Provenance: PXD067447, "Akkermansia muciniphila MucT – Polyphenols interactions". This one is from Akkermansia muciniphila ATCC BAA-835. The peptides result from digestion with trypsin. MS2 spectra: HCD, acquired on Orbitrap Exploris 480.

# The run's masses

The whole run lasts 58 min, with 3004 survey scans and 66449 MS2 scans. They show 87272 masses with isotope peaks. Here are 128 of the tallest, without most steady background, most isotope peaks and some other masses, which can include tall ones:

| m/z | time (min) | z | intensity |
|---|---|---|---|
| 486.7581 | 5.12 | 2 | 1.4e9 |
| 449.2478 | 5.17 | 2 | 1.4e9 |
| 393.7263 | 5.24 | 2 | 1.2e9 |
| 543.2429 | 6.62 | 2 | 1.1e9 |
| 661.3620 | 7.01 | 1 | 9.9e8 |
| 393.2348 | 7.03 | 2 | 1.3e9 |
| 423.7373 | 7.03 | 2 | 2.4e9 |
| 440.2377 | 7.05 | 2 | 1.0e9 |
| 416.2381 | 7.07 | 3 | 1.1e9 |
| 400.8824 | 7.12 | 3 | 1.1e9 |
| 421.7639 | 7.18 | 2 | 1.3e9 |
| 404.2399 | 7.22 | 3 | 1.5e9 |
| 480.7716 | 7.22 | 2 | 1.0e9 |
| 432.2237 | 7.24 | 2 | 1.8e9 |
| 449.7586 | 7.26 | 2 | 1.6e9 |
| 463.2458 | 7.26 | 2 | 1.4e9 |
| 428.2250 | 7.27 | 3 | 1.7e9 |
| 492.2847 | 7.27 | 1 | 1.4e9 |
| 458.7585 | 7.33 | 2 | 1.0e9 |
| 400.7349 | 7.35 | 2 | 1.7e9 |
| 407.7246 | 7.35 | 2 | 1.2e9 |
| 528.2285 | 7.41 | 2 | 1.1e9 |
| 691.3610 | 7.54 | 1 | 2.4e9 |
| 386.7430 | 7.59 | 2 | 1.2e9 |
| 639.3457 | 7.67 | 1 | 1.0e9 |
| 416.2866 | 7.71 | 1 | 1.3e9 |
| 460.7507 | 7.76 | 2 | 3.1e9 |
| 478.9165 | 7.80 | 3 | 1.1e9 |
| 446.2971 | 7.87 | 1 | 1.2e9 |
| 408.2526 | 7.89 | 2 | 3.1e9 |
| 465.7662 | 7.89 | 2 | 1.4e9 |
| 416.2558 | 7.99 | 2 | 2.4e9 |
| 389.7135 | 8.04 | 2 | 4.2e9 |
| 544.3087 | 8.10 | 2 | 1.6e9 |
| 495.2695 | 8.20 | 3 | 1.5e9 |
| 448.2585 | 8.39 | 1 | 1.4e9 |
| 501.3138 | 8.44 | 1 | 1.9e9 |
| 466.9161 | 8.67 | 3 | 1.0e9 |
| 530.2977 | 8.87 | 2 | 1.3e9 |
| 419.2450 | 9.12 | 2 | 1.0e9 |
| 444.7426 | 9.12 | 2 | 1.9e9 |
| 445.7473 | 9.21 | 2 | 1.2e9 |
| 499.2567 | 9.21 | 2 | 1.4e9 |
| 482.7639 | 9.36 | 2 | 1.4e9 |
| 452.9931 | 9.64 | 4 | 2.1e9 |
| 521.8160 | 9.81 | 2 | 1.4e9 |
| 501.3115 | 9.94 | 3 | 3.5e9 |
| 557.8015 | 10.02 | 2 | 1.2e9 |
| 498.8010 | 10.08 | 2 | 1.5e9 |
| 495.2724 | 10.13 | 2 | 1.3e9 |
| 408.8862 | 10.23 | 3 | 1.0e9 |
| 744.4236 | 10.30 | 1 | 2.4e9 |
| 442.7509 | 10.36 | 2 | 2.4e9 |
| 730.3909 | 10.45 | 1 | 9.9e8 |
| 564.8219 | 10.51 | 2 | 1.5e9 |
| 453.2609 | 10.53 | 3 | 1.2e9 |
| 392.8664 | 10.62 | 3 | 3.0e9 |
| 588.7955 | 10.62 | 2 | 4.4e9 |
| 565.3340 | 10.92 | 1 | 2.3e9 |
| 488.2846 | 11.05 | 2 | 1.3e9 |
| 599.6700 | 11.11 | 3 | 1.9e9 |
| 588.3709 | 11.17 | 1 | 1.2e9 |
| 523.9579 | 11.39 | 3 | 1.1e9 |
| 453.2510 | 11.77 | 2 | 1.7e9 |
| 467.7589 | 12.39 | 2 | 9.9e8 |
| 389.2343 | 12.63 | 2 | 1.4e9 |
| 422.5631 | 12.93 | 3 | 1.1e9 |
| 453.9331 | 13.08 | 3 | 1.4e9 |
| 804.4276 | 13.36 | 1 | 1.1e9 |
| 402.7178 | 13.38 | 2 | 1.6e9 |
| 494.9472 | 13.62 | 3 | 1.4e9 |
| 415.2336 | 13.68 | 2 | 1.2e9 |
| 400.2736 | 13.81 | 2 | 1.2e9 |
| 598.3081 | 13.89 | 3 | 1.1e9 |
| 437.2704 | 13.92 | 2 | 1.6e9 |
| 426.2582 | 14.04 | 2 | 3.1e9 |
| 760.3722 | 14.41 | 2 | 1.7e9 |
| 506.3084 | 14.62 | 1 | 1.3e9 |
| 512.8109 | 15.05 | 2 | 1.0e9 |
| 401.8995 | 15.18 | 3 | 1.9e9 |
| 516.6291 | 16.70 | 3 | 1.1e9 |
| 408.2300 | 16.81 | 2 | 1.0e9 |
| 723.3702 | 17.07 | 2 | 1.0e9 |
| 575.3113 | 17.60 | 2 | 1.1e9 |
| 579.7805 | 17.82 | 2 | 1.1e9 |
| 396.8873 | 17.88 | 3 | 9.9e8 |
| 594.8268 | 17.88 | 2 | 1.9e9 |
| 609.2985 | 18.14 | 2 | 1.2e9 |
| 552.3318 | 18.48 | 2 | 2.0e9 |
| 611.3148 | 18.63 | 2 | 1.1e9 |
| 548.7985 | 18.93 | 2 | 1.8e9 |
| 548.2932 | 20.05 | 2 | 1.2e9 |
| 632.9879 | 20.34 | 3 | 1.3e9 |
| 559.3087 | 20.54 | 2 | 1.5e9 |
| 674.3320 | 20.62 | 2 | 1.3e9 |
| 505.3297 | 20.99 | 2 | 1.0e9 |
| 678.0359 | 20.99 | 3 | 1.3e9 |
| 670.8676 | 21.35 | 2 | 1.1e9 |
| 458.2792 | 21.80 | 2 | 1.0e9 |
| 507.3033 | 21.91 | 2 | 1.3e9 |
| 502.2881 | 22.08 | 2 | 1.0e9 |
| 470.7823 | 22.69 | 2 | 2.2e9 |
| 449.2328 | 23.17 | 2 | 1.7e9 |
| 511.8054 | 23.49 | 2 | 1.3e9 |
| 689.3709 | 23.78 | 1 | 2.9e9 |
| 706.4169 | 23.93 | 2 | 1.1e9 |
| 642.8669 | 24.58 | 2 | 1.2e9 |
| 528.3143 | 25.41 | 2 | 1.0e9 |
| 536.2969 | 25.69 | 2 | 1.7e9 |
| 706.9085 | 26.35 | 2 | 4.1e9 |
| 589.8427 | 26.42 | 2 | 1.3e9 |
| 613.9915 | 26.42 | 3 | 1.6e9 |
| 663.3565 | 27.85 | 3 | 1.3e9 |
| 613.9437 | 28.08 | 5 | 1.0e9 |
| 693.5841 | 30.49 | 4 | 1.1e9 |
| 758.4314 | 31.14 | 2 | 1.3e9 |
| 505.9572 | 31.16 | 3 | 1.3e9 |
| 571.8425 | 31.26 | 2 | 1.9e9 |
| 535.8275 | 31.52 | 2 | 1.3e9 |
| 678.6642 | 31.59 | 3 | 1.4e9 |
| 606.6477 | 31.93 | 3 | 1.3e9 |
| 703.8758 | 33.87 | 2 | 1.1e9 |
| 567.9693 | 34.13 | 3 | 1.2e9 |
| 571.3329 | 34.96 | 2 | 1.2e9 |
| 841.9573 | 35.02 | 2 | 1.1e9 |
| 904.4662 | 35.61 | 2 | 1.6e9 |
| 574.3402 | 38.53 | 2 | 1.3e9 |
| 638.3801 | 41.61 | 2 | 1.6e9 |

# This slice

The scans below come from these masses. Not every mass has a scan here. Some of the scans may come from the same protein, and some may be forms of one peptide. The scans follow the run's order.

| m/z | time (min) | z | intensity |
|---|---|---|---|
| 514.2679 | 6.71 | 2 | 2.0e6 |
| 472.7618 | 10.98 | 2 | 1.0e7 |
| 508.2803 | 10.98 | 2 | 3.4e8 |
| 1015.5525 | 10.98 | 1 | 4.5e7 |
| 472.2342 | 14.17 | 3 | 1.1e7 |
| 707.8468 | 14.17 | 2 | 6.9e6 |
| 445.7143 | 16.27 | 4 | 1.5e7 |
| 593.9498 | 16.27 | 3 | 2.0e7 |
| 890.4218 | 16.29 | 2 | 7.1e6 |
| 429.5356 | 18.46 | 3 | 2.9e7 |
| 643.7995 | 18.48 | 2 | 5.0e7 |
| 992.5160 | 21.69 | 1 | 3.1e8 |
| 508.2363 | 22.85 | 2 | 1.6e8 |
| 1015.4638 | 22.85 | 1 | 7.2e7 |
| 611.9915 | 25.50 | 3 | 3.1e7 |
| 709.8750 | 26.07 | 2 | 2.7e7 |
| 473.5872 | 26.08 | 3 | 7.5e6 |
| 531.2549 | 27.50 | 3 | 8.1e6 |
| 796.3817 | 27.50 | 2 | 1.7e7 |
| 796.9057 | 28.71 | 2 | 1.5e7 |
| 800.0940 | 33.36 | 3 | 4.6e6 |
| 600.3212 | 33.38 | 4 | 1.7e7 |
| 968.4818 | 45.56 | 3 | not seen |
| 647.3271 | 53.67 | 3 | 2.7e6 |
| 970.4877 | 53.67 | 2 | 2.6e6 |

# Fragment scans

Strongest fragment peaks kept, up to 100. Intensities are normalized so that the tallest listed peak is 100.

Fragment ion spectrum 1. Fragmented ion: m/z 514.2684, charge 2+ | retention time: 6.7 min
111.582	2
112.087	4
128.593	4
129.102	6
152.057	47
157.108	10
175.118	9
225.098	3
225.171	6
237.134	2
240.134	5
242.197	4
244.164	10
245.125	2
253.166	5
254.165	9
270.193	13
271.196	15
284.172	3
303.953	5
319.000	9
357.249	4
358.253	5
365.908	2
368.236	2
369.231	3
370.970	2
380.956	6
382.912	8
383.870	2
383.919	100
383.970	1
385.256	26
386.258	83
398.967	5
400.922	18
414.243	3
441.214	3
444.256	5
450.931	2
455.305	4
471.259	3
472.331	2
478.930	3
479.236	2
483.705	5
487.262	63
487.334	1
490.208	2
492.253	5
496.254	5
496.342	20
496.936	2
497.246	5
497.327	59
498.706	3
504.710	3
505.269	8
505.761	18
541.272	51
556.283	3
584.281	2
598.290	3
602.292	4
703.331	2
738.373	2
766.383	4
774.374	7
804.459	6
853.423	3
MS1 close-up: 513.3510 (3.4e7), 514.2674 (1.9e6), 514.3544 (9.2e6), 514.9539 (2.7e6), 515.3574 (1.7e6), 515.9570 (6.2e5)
Best hit: PRATN(+0.98)GPASR (prob. 99%)
Source protein: Large ribosomal subunit protein bL20 (rplT, B2ULJ1)
Assignments:
ion	m/z
imm. R-NH3	112.087
y1-H2O	157.108
y1	175.118
b2-NH3	237.134
y2-NH3	245.125
b2	254.165
y5	487.262
precursor-H2O++	505.269
precursor-NH3++	505.761
b5	541.272
y6-H2O	584.281
b6	598.290
y6	602.292
y7	703.331
b8	766.383
y8	774.374
b9	853.423

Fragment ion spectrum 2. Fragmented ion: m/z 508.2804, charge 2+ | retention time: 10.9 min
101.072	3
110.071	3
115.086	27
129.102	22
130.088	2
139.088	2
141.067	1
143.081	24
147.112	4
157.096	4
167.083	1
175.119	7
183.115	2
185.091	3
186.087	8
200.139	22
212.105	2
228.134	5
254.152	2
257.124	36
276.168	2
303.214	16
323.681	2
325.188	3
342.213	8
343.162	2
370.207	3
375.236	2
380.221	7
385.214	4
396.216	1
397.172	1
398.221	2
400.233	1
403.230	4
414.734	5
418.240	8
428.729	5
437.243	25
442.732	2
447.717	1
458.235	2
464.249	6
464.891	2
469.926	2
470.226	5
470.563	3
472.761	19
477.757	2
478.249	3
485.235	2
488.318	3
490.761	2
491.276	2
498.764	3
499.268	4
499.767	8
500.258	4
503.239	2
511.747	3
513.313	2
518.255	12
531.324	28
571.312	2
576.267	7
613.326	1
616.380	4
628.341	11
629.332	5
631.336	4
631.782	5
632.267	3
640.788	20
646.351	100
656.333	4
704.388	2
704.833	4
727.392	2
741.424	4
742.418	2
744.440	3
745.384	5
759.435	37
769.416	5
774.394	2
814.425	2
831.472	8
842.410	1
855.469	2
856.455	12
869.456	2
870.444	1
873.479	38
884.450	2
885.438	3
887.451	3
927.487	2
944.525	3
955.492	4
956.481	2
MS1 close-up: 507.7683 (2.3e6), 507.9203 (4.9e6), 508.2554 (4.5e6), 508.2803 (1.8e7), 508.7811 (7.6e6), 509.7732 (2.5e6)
Best hit: AANIDLDRK (prob. 99%)
Source protein: Large ribosomal subunit protein bL20 (rplT, B2ULJ1)
Assignments:
ion	m/z
a2	115.086
y1-H2O	129.102
y1-NH3	130.088
b2	143.081
y1	147.112
internal-AN	186.087
internal-NI-CO	200.139
internal-NI	228.134
b3	257.124
y2	303.214
y5++	323.681
a4	342.213
internal-NID	343.162
b4	370.207
y6++	380.221
y3-H2O	400.233
y3	418.240
y7-NH3++	428.729
y7++	437.243
y8-NH3++	464.249
y8++	472.761
b5	485.235
precursor-NH3++	499.767
y4-H2O	513.313
y4	531.324
y5-H2O	628.341
y5	646.351
y6-H2O	741.424
y6	759.435
y7-H2O	855.469
y7-NH3	856.455
y7	873.479
y8-NH3	927.487

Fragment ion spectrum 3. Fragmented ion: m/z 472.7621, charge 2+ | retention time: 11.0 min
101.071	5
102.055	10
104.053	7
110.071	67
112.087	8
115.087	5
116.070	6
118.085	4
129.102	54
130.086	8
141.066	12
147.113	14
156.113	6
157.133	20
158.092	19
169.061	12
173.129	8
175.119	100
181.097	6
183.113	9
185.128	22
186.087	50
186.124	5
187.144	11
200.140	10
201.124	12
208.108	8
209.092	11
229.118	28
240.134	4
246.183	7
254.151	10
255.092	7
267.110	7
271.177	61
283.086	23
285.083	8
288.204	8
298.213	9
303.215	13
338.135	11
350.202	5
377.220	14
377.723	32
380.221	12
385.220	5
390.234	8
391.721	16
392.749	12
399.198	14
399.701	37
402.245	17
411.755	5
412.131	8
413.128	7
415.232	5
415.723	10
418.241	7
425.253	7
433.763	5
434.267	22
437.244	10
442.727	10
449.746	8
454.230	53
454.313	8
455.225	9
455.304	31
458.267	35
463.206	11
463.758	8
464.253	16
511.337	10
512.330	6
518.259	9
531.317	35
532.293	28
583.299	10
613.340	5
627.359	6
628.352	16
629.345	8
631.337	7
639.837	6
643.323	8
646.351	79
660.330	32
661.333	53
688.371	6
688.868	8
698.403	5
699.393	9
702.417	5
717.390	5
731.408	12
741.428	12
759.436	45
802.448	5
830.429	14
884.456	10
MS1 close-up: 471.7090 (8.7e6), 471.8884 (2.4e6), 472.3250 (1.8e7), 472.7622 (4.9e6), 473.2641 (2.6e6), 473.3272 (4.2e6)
Compared with scan 2, this peptide measures about 71.04 Da lighter. The two peak together, so the shorter may have broken off the longer in the ion source. The peaks in common include that scan's y1, y2, y3, y5, y6, y6++ and y7++. Shifted by that mass: that scan's b3 to 186.087 (b2 here).
Best hit: ANIDLDRK (prob. 99%)
Source protein: Large ribosomal subunit protein bL20 (rplT, B2ULJ1)
Assignments:
ion	m/z
imm. R-NH3	112.087
y1-H2O	129.102
y1-NH3	130.086
y1	147.113
a2	158.092
b2-NH3	169.061
b2	186.087
a3	271.177
y2	303.215
y6++	380.221
internal-LDR	385.220
y3	418.241
y7++	437.244
precursor-H2O++	463.758
precursor-NH3++	464.253
y5	646.351
y6-H2O	741.428
y6	759.436

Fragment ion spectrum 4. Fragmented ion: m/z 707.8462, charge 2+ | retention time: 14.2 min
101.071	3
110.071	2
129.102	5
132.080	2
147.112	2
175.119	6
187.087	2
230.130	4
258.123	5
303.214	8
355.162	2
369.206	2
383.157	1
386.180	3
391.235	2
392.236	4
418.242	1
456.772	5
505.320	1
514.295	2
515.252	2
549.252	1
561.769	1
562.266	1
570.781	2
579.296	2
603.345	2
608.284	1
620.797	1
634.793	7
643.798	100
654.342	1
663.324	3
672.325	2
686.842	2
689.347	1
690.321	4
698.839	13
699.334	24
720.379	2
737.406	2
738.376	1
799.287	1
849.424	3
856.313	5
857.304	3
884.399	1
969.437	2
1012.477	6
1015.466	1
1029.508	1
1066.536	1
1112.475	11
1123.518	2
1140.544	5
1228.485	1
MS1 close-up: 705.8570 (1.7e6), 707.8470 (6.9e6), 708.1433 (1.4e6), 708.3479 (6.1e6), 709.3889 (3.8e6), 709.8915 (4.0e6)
Best hit: AWQYEYRDRK (prob. 99%)
Source protein: Large ribosomal subunit protein bL20 (rplT, B2ULJ1)
Assignments:
ion	m/z
imm. Q	101.071
y1-H2O	129.102
y1	147.112
a2	230.130
b2	258.123
y2	303.214
y5++	369.206
b3	386.180
y3	418.242
y7++	515.252
b4	549.252
y8-NH3++	570.781
y8++	579.296
b9++	634.793
y9-H2O++	663.324
y9++	672.325
precursor-H2O++	698.839
precursor-NH3++	699.334
y5-NH3	720.379
y5	737.406
y6-NH3	849.424
y7-NH3	1012.477
y7	1029.508
b8	1112.475
y8-NH3	1140.544

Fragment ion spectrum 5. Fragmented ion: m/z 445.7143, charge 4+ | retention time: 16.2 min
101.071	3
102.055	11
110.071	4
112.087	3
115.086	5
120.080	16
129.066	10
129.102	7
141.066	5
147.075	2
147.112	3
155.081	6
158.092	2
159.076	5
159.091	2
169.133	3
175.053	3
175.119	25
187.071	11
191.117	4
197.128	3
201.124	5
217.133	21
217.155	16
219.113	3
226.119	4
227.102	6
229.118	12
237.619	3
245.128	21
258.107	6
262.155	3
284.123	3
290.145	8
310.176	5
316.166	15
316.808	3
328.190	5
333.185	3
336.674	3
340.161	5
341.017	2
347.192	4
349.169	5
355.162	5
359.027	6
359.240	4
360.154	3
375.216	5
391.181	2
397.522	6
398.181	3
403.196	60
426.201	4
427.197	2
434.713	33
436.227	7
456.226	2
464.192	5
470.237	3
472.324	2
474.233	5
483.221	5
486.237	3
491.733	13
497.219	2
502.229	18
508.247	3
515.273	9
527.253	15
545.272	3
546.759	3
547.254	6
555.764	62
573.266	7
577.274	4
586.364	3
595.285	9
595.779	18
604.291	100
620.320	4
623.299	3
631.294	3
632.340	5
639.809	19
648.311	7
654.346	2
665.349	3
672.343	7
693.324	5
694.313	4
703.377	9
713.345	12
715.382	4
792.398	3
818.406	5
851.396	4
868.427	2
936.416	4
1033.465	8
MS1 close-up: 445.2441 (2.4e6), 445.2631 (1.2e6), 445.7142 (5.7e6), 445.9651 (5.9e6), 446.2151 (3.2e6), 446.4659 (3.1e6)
Best hit: AGEPFAPGANPMHGRDR (prob. 99%)
Source protein: Formate acetyltransferase (Amuc_1543, B2ULH7)
Assignments:
ion	m/z
a2	101.071
imm. E	102.055
imm. H	110.071
imm. R-NH3	112.087
imm. F	120.080
b2	129.066
internal-PG	155.081
y1-NH3	158.092
y1	175.119
internal-FA-CO	191.117
internal-PF-CO	217.133
internal-FA	219.113
internal-APG	226.119
internal-EP	227.102
internal-PF	245.128
b3	258.107
internal-GEP	284.123
y2	290.145
internal-PFA	316.166
internal-PGAN	340.161
b4	355.162
y11+++	403.196
y7-NH3++	426.201
y7++	434.713
internal-PFAPG	470.237
a5	474.233
y8-NH3++	483.221
y4-NH3	486.237
y8++	491.733
b5	502.229
y14+++	508.247
y9++	527.253
a6	545.272
y10-H2O++	546.759
y10-NH3++	547.254
y10++	555.764
b6	573.266
y11-H2O++	595.285
y11-NH3++	595.779
y11++	604.291
y5-NH3	623.299
y12-NH3++	631.294
y12++	639.809
internal-PMHGRD	694.313
y13++	713.345
y7-NH3	851.396
y7	868.427
Probably mixed in: ADAWVAEK (2+), giving y1 147.112, b2 187.071, y3 347.192, y5 632.340, y6 703.377, y7 818.406

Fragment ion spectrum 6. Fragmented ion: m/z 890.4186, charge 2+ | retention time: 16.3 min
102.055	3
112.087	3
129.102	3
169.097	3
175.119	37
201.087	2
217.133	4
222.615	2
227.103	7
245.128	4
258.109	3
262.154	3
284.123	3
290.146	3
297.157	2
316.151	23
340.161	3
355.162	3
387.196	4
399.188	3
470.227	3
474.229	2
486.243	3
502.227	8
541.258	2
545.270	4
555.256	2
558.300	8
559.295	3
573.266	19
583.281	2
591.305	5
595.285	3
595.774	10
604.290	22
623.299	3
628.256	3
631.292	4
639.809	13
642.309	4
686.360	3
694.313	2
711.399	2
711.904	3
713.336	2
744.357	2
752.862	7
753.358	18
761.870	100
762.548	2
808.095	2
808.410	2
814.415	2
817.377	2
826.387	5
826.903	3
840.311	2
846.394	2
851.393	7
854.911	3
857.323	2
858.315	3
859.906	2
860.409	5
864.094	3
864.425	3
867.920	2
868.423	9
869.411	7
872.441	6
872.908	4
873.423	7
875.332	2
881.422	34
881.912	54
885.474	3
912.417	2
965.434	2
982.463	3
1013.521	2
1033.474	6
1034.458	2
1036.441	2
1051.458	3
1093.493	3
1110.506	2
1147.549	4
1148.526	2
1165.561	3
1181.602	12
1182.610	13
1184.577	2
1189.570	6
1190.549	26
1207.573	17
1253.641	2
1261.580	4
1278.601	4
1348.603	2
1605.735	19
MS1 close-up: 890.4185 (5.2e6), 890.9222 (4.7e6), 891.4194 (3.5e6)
Same neutral mass as scan 5, in a different charge state and at about the same time. The peaks in common include scan 5's b5, b6, y1, y2, y7, y11++, y12++ and y13++.
Best hit: AGEPFAPGANPMHGRDR (prob. 99%)
Source protein: Formate acetyltransferase (Amuc_1543, B2ULH7)
Assignments:
ion	m/z
imm. E	102.055
imm. R-NH3	112.087
internal-AP	169.097
y1	175.119
internal-PF-CO	217.133
internal-EP	227.103
internal-PF	245.128
b3	258.109
internal-GEP	284.123
y2	290.146
internal-APGA	297.157
internal-PGAN	340.161
b4	355.162
y4-NH3	486.243
b5	502.227
a6	545.270
b6-H2O	555.256
b6	573.266
y11-H2O++	595.285
y11-NH3++	595.774
y11++	604.290
y5-NH3	623.299
y12-NH3++	631.292
y12++	639.809
internal-PMHGRD	694.313
y13++	713.336
y14-H2O++	752.862
y6-H2O	753.358
y14++	761.870
y15-H2O++	817.377
y15++	826.387
y16-NH3++	846.394
y7-NH3	851.393
y16++	854.911
y7	868.423
precursor-H2O++	881.422
precursor-NH3++	881.912
b10	912.417
y8-NH3	965.434
y8	982.463
y10-NH3	1093.493
y10	1110.506
y11-H2O	1189.570
y11-NH3	1190.549
y11	1207.573
y12-NH3	1261.580
y12	1278.601
b16	1605.735

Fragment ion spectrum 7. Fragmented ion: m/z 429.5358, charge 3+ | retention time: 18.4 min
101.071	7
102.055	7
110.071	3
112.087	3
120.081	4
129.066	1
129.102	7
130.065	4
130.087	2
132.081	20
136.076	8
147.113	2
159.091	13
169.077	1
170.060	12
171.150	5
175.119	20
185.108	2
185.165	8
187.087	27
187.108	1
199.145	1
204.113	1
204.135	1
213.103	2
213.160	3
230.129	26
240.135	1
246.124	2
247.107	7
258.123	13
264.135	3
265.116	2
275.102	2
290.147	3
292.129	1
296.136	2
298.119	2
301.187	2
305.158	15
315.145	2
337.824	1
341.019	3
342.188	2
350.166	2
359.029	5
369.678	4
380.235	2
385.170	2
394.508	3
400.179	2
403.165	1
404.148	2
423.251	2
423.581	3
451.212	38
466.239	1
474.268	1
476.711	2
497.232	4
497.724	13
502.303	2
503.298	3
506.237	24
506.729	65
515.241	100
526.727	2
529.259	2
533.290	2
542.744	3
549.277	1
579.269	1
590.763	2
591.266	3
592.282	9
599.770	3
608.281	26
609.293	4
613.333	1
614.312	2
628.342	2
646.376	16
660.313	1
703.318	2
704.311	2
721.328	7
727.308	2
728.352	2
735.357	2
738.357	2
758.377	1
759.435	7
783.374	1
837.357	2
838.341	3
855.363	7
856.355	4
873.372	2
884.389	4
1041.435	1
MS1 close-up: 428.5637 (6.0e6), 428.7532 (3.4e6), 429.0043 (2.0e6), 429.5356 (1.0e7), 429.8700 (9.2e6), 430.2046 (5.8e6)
Relative to scan 4, the neutral mass is about 128.09 Da lighter. Shared peaks include that scan's b2. Shifted by that mass, divided by the ion's charge: scan 4's y2 to 175.119 (y1 here), y3 to 290.147 (y2 here), y5++ to 305.158 (y4++ here), y7++ to 451.212 (y6++ here), y8++ to 515.241 (y7++ here).
Best hit: AWQYEYRDR (prob. 99%)
Source protein: Large ribosomal subunit protein bL20 (rplT, B2ULJ1)
Assignments:
ion	m/z
imm. Q	101.071
imm. E	102.055
imm. R-NH3	112.087
imm. Y	136.076
imm. W	159.091
y1	175.119
a2	230.129
b2	258.123
internal-QY-CO	264.135
y2	290.147
internal-QY	292.129
y4++	305.158
internal-WQ	315.145
y5++	369.678
y6++	451.212
y7-H2O++	506.237
y7-NH3++	506.729
y7++	515.241
y4-NH3	592.282
y8-NH3++	599.770
y8++	608.281
y5-NH3	721.328
y5	738.357
y6-NH3	884.389

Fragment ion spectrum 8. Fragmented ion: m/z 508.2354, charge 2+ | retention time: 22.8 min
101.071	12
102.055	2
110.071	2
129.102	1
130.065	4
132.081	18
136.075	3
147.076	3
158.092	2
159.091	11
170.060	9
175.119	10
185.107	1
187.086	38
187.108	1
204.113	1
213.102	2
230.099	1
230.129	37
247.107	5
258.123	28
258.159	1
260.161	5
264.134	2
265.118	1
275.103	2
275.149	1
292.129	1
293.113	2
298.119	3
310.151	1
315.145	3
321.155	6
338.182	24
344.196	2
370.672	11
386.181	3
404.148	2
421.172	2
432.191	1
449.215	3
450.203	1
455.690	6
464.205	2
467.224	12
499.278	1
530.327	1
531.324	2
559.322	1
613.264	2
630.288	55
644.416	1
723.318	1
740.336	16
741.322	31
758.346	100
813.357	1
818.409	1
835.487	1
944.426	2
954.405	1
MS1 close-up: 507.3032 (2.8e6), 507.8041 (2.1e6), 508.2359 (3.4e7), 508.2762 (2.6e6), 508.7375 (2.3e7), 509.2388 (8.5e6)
Against scan 7, the neutral mass is about 271.13 Da lighter. Shared peaks include scan 7's b2 and y1. Shifted by that mass: scan 7's y5 to 467.224 (y3 here).
Best hit: AWQYEYR (prob. 99%)
Source protein: Large ribosomal subunit protein bL20 (rplT, B2ULJ1)
Assignments:
ion	m/z
imm. Q	101.071
imm. E	102.055
imm. Y	136.075
y1-NH3	158.092
imm. W	159.091
y1	175.119
a2	230.129
b2	258.123
internal-QY-CO	264.134
internal-YE-CO	265.118
internal-YE-H2O	275.103
internal-QY	292.129
internal-YE	293.113
internal-WQ	315.145
y2-NH3	321.155
y2	338.182
y5-H2O++	370.672
b3	386.181
internal-QYE	421.172
y3-H2O	449.215
y6-NH3++	464.205
y3	467.224
y4-NH3	613.264
y4	630.288
y5-H2O	740.336
y5-NH3	741.322
y5	758.346
y6	944.426

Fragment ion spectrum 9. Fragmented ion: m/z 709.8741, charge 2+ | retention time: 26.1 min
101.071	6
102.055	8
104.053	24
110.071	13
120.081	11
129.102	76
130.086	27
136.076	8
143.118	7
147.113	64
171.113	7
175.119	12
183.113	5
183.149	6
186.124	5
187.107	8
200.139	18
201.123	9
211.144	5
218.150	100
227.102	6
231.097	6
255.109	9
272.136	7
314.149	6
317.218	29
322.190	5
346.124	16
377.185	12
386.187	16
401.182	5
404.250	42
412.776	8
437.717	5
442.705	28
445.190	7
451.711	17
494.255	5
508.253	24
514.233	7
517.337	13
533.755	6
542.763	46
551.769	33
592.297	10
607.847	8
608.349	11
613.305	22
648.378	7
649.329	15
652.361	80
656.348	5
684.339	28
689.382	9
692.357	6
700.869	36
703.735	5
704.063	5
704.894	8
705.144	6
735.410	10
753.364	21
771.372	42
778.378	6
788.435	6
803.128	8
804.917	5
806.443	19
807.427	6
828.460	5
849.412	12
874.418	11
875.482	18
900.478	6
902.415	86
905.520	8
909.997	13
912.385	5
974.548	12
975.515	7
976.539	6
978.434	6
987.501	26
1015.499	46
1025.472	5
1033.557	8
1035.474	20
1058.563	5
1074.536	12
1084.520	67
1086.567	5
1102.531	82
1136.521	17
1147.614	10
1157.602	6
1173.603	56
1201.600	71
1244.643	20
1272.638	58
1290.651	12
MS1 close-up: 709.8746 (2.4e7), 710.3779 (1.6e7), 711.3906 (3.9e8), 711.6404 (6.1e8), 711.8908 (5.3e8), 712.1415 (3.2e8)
Best hit: DRNGAVASMLSVAK (prob. 99%)
Source protein: Formate acetyltransferase (Amuc_1543, B2ULH7)
Assignments:
ion	m/z
imm. M	104.053
y1-H2O	129.102
y1-NH3	130.086
internal-AV-CO	143.118
y1	147.113
internal-AV	171.113
internal-SV	187.107
y2-H2O	200.139
y2-NH3	201.123
y2	218.150
b2-NH3	255.109
b2	272.136
y3	317.218
b8-H2O++	377.185
b8++	386.187
y4	404.250
b9-H2O++	442.705
b9++	451.711
b10++	508.253
b5	514.233
y5	517.337
b11-H2O++	542.763
b11++	551.769
b12-H2O++	592.297
b6	613.305
y6	648.378
y13++	652.361
a7	656.348
b7	684.339
precursor-H2O++	700.869
y7	735.410
b8-H2O	753.364
b8	771.372
y8-H2O	788.435
y8	806.443
a9	874.418
b9	902.415
y9	905.520
a10	987.501
b10	1015.499
a11	1074.536
b11-H2O	1084.520
b11	1102.531
y12	1147.614
a12	1173.603
b12	1201.600
a13	1244.643
b13	1272.638
Probably mixed in: TEDVVSVGDVVTAK (2+), giving b2 231.097, b3 346.124, b4 445.190, y7 689.382, y9 875.482, y10 974.548

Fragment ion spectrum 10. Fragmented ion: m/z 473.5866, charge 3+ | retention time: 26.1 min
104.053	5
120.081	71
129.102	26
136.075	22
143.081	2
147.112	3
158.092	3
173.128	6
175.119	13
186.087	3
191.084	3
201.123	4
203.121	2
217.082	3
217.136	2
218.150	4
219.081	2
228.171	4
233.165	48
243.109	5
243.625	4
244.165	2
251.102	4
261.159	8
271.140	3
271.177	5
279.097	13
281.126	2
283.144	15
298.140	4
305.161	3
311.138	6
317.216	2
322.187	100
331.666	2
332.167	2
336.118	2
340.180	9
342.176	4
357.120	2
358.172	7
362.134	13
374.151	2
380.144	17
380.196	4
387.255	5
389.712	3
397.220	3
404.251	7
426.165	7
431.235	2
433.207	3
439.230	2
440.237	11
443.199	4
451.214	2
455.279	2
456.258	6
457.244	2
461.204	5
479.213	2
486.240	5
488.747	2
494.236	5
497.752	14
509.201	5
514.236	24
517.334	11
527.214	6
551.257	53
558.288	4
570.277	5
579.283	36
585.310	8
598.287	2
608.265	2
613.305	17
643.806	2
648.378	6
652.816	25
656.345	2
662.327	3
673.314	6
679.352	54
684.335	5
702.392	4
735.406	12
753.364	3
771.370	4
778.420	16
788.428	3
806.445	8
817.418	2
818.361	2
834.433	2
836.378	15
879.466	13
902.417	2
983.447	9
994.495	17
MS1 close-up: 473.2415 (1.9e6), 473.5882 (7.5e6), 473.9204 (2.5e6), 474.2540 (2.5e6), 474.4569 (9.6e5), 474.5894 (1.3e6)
Same neutral mass as scan 9, in a different charge state and at about the same time. The peaks in common include scan 9's y1, y2, y3, y4, y5, y6, y7 and y8.
Best hit: DRNGAVASMLSVAK (prob. 90%)
Source protein: Formate acetyltransferase (Amuc_1543, B2ULH7)
Assignments:
ion	m/z
imm. M	104.053
y1-H2O	129.102
y1	147.112
y2-NH3	201.123
y2	218.150
y3	317.216
y4	404.251
b4	443.199
a5	486.240
b5	514.236
y5	517.334
a6	585.310
b6	613.305
y6	648.378
a7	656.345
b7	684.335
y7	735.406
b8-H2O	753.364
b8	771.370
y8-H2O	788.428
y8	806.445
b9	902.417
Probably mixed in: LFYDTVKGGDFR (3+), giving y1 175.119, b2 261.159, y2 322.187, y4 494.236, y5 551.257, y6 679.352, y7 778.420, y8 879.466, y9 994.495

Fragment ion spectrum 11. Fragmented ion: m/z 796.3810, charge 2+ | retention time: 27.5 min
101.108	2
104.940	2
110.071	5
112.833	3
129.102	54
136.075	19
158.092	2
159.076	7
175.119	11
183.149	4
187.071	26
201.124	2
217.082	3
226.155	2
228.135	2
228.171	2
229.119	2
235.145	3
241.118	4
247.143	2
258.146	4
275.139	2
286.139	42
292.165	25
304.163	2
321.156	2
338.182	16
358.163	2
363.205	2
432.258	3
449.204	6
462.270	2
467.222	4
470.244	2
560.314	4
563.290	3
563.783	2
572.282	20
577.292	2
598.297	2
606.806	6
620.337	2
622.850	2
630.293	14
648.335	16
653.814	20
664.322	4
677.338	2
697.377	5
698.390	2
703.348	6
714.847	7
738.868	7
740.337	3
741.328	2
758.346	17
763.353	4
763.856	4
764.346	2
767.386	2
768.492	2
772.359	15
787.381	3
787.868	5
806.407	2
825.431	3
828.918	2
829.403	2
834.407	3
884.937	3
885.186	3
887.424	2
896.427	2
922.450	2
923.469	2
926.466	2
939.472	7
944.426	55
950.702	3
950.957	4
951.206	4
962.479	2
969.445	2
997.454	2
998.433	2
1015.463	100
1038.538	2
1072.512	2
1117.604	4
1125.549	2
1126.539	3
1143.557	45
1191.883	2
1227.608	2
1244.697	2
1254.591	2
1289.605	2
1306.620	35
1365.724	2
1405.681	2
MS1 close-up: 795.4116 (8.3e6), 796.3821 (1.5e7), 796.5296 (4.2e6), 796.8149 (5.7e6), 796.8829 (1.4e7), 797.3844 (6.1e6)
Relative to scan 8, the neutral mass is about 576.29 Da heavier. Recurring here: scan 8's y1, y2, y3, y4, y5 and y6. Moved by the same mass: that scan's b2 to 834.407 (b7 here), b3 to 962.479 (b8 here).
Best hit: DAVYKAWQYEYR (prob. 99%)
Source protein: Large ribosomal subunit protein bL20 (rplT, B2ULJ1)
Assignments:
ion	m/z
imm. K	101.108
imm. Y	136.075
y1-NH3	158.092
a2	159.076
y1	175.119
b2	187.071
a3	258.146
b3	286.139
internal-YK	292.165
y2-NH3	321.156
y2	338.182
internal-YKA	363.205
b4	449.204
internal-AVYK	462.270
y3	467.222
y8++	572.282
b5	577.292
a6	620.337
y4	630.293
b6	648.335
y9++	653.814
y10++	703.348
y11++	738.868
y5-H2O	740.337
y5	758.346
precursor-H2O++	787.381
precursor-NH3++	787.868
b7	834.407
y6	944.426
b8	962.479
y7-H2O	997.454
y7-NH3	998.433
y7	1015.463
y8-NH3	1126.539
y8	1143.557
y9-NH3	1289.605
y9	1306.620
y10	1405.681

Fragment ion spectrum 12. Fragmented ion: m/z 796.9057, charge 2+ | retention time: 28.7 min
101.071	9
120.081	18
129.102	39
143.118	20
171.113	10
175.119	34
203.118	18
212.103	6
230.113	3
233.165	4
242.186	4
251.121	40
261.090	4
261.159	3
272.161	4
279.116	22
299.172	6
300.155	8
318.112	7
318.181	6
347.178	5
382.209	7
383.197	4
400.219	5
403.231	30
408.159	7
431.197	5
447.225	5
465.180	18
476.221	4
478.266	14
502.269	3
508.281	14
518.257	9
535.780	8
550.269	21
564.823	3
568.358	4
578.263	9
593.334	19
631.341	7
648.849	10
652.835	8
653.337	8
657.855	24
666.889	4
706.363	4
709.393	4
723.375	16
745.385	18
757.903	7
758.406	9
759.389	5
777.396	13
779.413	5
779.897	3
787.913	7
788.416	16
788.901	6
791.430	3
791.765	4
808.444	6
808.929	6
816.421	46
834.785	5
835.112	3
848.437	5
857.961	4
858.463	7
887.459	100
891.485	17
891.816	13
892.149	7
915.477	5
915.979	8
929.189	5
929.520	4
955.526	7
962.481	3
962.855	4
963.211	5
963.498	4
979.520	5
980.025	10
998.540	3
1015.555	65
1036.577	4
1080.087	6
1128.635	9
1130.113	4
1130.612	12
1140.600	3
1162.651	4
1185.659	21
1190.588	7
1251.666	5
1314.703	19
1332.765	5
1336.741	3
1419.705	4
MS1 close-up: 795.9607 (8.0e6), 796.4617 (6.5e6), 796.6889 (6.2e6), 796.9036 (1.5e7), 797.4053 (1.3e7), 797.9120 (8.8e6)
Best hit: FMEGLKAANIDLDR (prob. 99%)
Source protein: Large ribosomal subunit protein bL20 (rplT, B2ULJ1)
Assignments:
ion	m/z
imm. F	120.081
internal-GL-CO	143.118
internal-GL	171.113
y1	175.119
internal-LK	242.186
a2	251.121
internal-ME	261.090
b2	279.116
internal-ANI	299.172
internal-EGL	300.155
internal-MEG	318.112
y3	403.231
b3	408.159
internal-MEGL	431.197
b4	465.180
y9++	508.281
y4	518.257
a5	550.269
y10++	564.823
b5	578.263
y11++	593.334
y5	631.341
y12-H2O++	648.849
y12++	657.855
b6	706.363
y13++	723.375
y6	745.385
b7-H2O	759.389
b7	777.396
y7	816.421
b8	848.437
y8	887.459
b9	962.481
y9	1015.555
y10	1128.635
y11	1185.659
b11	1190.588
y12	1314.703

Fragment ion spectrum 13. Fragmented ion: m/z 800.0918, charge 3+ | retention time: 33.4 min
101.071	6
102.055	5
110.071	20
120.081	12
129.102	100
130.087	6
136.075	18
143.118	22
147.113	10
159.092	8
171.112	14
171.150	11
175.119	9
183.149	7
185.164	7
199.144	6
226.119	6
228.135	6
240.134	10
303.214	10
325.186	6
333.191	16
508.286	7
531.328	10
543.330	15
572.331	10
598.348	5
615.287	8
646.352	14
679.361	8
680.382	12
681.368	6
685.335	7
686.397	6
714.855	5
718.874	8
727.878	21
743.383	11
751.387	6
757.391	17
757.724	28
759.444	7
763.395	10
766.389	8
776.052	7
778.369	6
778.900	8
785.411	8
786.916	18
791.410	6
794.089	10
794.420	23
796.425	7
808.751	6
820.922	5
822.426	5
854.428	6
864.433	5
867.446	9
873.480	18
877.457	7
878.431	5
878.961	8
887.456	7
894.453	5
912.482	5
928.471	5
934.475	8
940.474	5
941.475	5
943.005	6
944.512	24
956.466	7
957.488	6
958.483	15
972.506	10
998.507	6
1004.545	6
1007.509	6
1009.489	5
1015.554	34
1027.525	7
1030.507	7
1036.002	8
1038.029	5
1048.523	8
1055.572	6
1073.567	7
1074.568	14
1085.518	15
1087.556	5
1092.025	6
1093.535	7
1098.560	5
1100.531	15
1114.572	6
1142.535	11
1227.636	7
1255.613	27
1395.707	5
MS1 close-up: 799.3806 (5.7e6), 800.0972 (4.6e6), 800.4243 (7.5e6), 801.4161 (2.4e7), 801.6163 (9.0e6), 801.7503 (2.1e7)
Against scan 2, the neutral mass is about 1382.71 Da heavier. Recurring here: scan 2's y1, y2, y4, y5, y6 and y7.
Best hit: GLTYSRFMEGLKAANIDLDRK (prob. 99%)
Source protein: Large ribosomal subunit protein bL20 (rplT, B2ULJ1)
Assignments:
ion	m/z
imm. E	102.055
imm. F	120.081
y1-H2O	129.102
y1-NH3	130.087
imm. Y	136.075
a2	143.118
y1	147.113
b2	171.112
y2	303.214
y9++	508.286
y4	531.328
y10++	572.331
y5	646.352
b13-H2O++	718.874
b13++	727.878
y19+++	743.383
y6	759.444
b14++	763.395
y14-NH3++	778.900
precursor-H2O+++	794.089
precursor-NH3+++	794.420
y7	873.480
a8	928.471
b17++	934.475
y8	944.512
b8	956.466
y9	1015.554
b19++	1048.523
b9	1085.518
y19++	1114.572
b10	1142.535
b11	1255.613

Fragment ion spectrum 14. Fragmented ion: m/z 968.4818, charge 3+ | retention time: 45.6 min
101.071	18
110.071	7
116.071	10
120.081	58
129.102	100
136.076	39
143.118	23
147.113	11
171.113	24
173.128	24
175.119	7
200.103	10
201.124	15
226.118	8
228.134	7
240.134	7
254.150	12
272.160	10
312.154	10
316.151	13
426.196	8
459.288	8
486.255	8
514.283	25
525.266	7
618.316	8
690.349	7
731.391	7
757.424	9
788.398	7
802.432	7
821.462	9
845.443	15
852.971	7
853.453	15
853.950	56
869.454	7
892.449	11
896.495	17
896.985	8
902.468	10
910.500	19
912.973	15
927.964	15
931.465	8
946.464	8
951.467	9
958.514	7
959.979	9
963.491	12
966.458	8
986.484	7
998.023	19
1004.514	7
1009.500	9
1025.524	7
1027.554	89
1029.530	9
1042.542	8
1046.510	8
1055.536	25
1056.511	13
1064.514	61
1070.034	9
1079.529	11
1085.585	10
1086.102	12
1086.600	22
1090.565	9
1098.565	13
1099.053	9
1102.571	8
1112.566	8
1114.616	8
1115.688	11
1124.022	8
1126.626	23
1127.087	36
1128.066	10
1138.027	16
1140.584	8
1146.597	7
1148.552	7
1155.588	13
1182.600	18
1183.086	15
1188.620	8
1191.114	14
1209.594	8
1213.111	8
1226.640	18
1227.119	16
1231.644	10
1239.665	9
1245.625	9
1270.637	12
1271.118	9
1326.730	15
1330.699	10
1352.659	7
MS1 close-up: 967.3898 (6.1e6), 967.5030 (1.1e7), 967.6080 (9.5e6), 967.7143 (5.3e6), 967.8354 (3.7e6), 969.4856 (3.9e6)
Best hit: LSYDDSLDGISYTFSIVPQALGKEER (prob. 99%)
Source protein: Formate acetyltransferase (Amuc_1543, B2ULH7)
Assignments:
ion	m/z
imm. Q	101.071
imm. F	120.081
imm. Y	136.076
a2	173.128
y1	175.119
b2	201.124
internal-DSL	316.151
y9++	514.283
y5	618.316
y6	731.391
y7	802.432
y15++	869.454
y16++	912.973
y18++	998.023
y9	1027.554
y19++	1055.536
y10	1126.626
y21-H2O++	1146.597
y21++	1155.588
y22++	1213.111
b23-H2O++	1227.119
y23++	1270.637
y12	1326.730

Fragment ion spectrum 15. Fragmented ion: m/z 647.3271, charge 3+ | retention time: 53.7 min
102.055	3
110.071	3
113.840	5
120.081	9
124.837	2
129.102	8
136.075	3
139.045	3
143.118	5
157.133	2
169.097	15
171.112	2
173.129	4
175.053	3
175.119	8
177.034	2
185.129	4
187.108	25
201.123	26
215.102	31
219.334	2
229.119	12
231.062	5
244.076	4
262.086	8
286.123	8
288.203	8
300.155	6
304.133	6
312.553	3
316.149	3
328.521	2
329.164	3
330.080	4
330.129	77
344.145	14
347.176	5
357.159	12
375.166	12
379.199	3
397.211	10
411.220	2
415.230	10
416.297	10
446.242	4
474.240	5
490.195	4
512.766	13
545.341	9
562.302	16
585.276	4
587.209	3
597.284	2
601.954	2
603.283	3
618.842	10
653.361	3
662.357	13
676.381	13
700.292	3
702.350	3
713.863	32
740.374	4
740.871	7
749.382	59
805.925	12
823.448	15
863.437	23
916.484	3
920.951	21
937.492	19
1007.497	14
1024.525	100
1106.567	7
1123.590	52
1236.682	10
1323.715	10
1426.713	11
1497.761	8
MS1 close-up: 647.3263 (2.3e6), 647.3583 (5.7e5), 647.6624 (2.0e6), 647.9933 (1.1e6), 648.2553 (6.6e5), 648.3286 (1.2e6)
Best hit: VDDIACSLVSNFMEKLR (prob. 99%)
Source protein: Formate acetyltransferase (Amuc_1543, B2ULH7)
Assignments:
ion	m/z
imm. E	102.055
imm. F	120.081
internal-IA-CO	157.133
internal-SL-CO	173.129
internal-AC	175.053
y1	175.119
internal-IA	185.129
a2	187.108
internal-SL	201.123
b2	215.102
internal-DI	229.119
internal-DD	231.062
internal-ACS-H2O	244.076
internal-ACS	262.086
internal-CSL-H2O	286.123
y2	288.203
internal-DIA	300.155
internal-CSL	304.133
b3	330.129
internal-DDI	344.145
y3	416.297
y8++	512.766
y4	545.341
y9++	562.302
y10++	618.842
y11-H2O++	653.361
y11++	662.357
y5	676.381
y12++	713.863
y13-H2O++	740.374
y13-NH3++	740.871
y13++	749.382
y14++	805.925
y6	823.448
y15++	863.437
y16++	920.951
y7	937.492
y8-NH3	1007.497
y8	1024.525
y9-NH3	1106.567
y9	1123.590
y10	1236.682
y11	1323.715
y12	1426.713
y13	1497.761

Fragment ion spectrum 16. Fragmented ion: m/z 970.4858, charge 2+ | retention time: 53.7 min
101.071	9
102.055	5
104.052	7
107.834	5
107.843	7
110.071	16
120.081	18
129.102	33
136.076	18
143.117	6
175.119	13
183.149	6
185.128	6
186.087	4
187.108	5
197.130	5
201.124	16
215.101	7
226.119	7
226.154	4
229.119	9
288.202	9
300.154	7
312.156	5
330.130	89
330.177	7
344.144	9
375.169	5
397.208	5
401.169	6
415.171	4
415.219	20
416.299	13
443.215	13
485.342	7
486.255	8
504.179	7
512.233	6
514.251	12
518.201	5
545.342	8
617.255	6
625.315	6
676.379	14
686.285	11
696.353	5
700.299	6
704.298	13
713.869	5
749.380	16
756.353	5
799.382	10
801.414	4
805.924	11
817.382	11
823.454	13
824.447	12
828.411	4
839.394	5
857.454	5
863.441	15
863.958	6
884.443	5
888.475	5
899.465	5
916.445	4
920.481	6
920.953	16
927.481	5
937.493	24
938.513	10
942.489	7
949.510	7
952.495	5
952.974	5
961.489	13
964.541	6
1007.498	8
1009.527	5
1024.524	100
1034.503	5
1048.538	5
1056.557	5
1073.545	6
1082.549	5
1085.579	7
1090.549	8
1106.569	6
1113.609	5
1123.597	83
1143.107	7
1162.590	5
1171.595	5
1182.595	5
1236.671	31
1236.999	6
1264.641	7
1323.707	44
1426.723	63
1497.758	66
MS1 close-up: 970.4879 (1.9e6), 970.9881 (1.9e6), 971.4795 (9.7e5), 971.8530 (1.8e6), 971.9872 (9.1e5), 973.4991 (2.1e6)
Same neutral mass as scan 15, in a different charge state and at about the same time. Recurring here: that scan's y11, y12, y12++, y13, y13++, y14++, y15++ and y16++.
Best hit: VDDIACSLVSNFMEKLR (prob. 99%)
Source protein: Formate acetyltransferase (Amuc_1543, B2ULH7)
Assignments:
ion	m/z
imm. E	102.055
imm. M	104.052
imm. F	120.081
y1	175.119
internal-IA	185.128
a2	187.108
internal-SL	201.124
b2	215.101
internal-DI	229.119
y2	288.202
internal-DIA	300.154
b3	330.130
internal-DDI	344.144
internal-IACS	375.169
a4	415.219
y3	416.299
b4	443.215
a5	486.255
b5	514.251
y4	545.342
b6	617.255
y5	676.379
b7-H2O	686.285
b7	704.298
y12++	713.869
y13++	749.380
y14++	805.924
b8	817.382
y6	823.454
y15++	863.441
b9	916.445
y7-NH3	920.481
y16++	920.953
y7	937.493
precursor-H2O++	961.489
y8-NH3	1007.498
y8	1024.524
y9-NH3	1106.569
y9	1123.597
y10	1236.671
y11	1323.707
y12	1426.723
y13	1497.758

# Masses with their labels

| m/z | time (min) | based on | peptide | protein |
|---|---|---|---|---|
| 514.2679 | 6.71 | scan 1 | PRATN(+0.98)GPASR | rplT |
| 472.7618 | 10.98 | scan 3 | ANIDLDRK | rplT |
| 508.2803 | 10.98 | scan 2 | AANIDLDRK | rplT |
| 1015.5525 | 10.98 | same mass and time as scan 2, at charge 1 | AANIDLDRK | rplT |
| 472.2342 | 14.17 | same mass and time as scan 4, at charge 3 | AWQYEYRDRK | rplT |
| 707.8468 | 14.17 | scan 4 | AWQYEYRDRK | rplT |
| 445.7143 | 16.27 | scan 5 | AGEPFAPGANPMHGRDR | Formate acetyltransferase (B2ULH7) |
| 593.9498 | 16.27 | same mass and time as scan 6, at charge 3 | AGEPFAPGANPMHGRDR | Formate acetyltransferase (B2ULH7) |
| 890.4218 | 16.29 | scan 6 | AGEPFAPGANPMHGRDR | Formate acetyltransferase (B2ULH7) |
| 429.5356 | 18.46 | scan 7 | AWQYEYRDR | rplT |
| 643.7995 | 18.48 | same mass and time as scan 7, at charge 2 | AWQYEYRDR | rplT |
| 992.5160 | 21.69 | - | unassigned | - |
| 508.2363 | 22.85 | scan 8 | AWQYEYR | rplT |
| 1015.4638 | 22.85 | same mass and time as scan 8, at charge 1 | AWQYEYR | rplT |
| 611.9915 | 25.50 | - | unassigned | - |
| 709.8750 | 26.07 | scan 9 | DRNGAVASMLSVAK | Formate acetyltransferase (B2ULH7) |
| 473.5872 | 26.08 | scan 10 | DRNGAVASMLSVAK | Formate acetyltransferase (B2ULH7) |
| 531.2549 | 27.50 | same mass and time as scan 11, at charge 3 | DAVYKAWQYEYR | rplT |
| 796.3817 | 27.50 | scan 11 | DAVYKAWQYEYR | rplT |
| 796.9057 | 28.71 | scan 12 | FMEGLKAANIDLDR | rplT |
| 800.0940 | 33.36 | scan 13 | GLTYSRFMEGLKAANIDLDRK | rplT |
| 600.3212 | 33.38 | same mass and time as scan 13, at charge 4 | GLTYSRFMEGLKAANIDLDRK | rplT |
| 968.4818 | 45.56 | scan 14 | LSYDDSLDGISYTFSIVPQALGKEER | Formate acetyltransferase (B2ULH7) |
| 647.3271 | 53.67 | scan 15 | VDDIACSLVSNFMEKLR | Formate acetyltransferase (B2ULH7) |
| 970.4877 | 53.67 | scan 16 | VDDIACSLVSNFMEKLR | Formate acetyltransferase (B2ULH7) |

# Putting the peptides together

- Scans 1, 2, 3, 4, 7, 8, 11, 12 and 13: 9 peptides of Large ribosomal subunit protein bL20 (rplT, B2ULJ1). These scans cover residues 2-11, 37-51 and 73-93 of its 127 residues.
- Scans 5, 6, 9, 10, 14, 15 and 16: 4 peptides of Formate acetyltransferase (Amuc_1543, B2ULH7). These scans cover residues 575-591 and 627-681 of its 755 residues.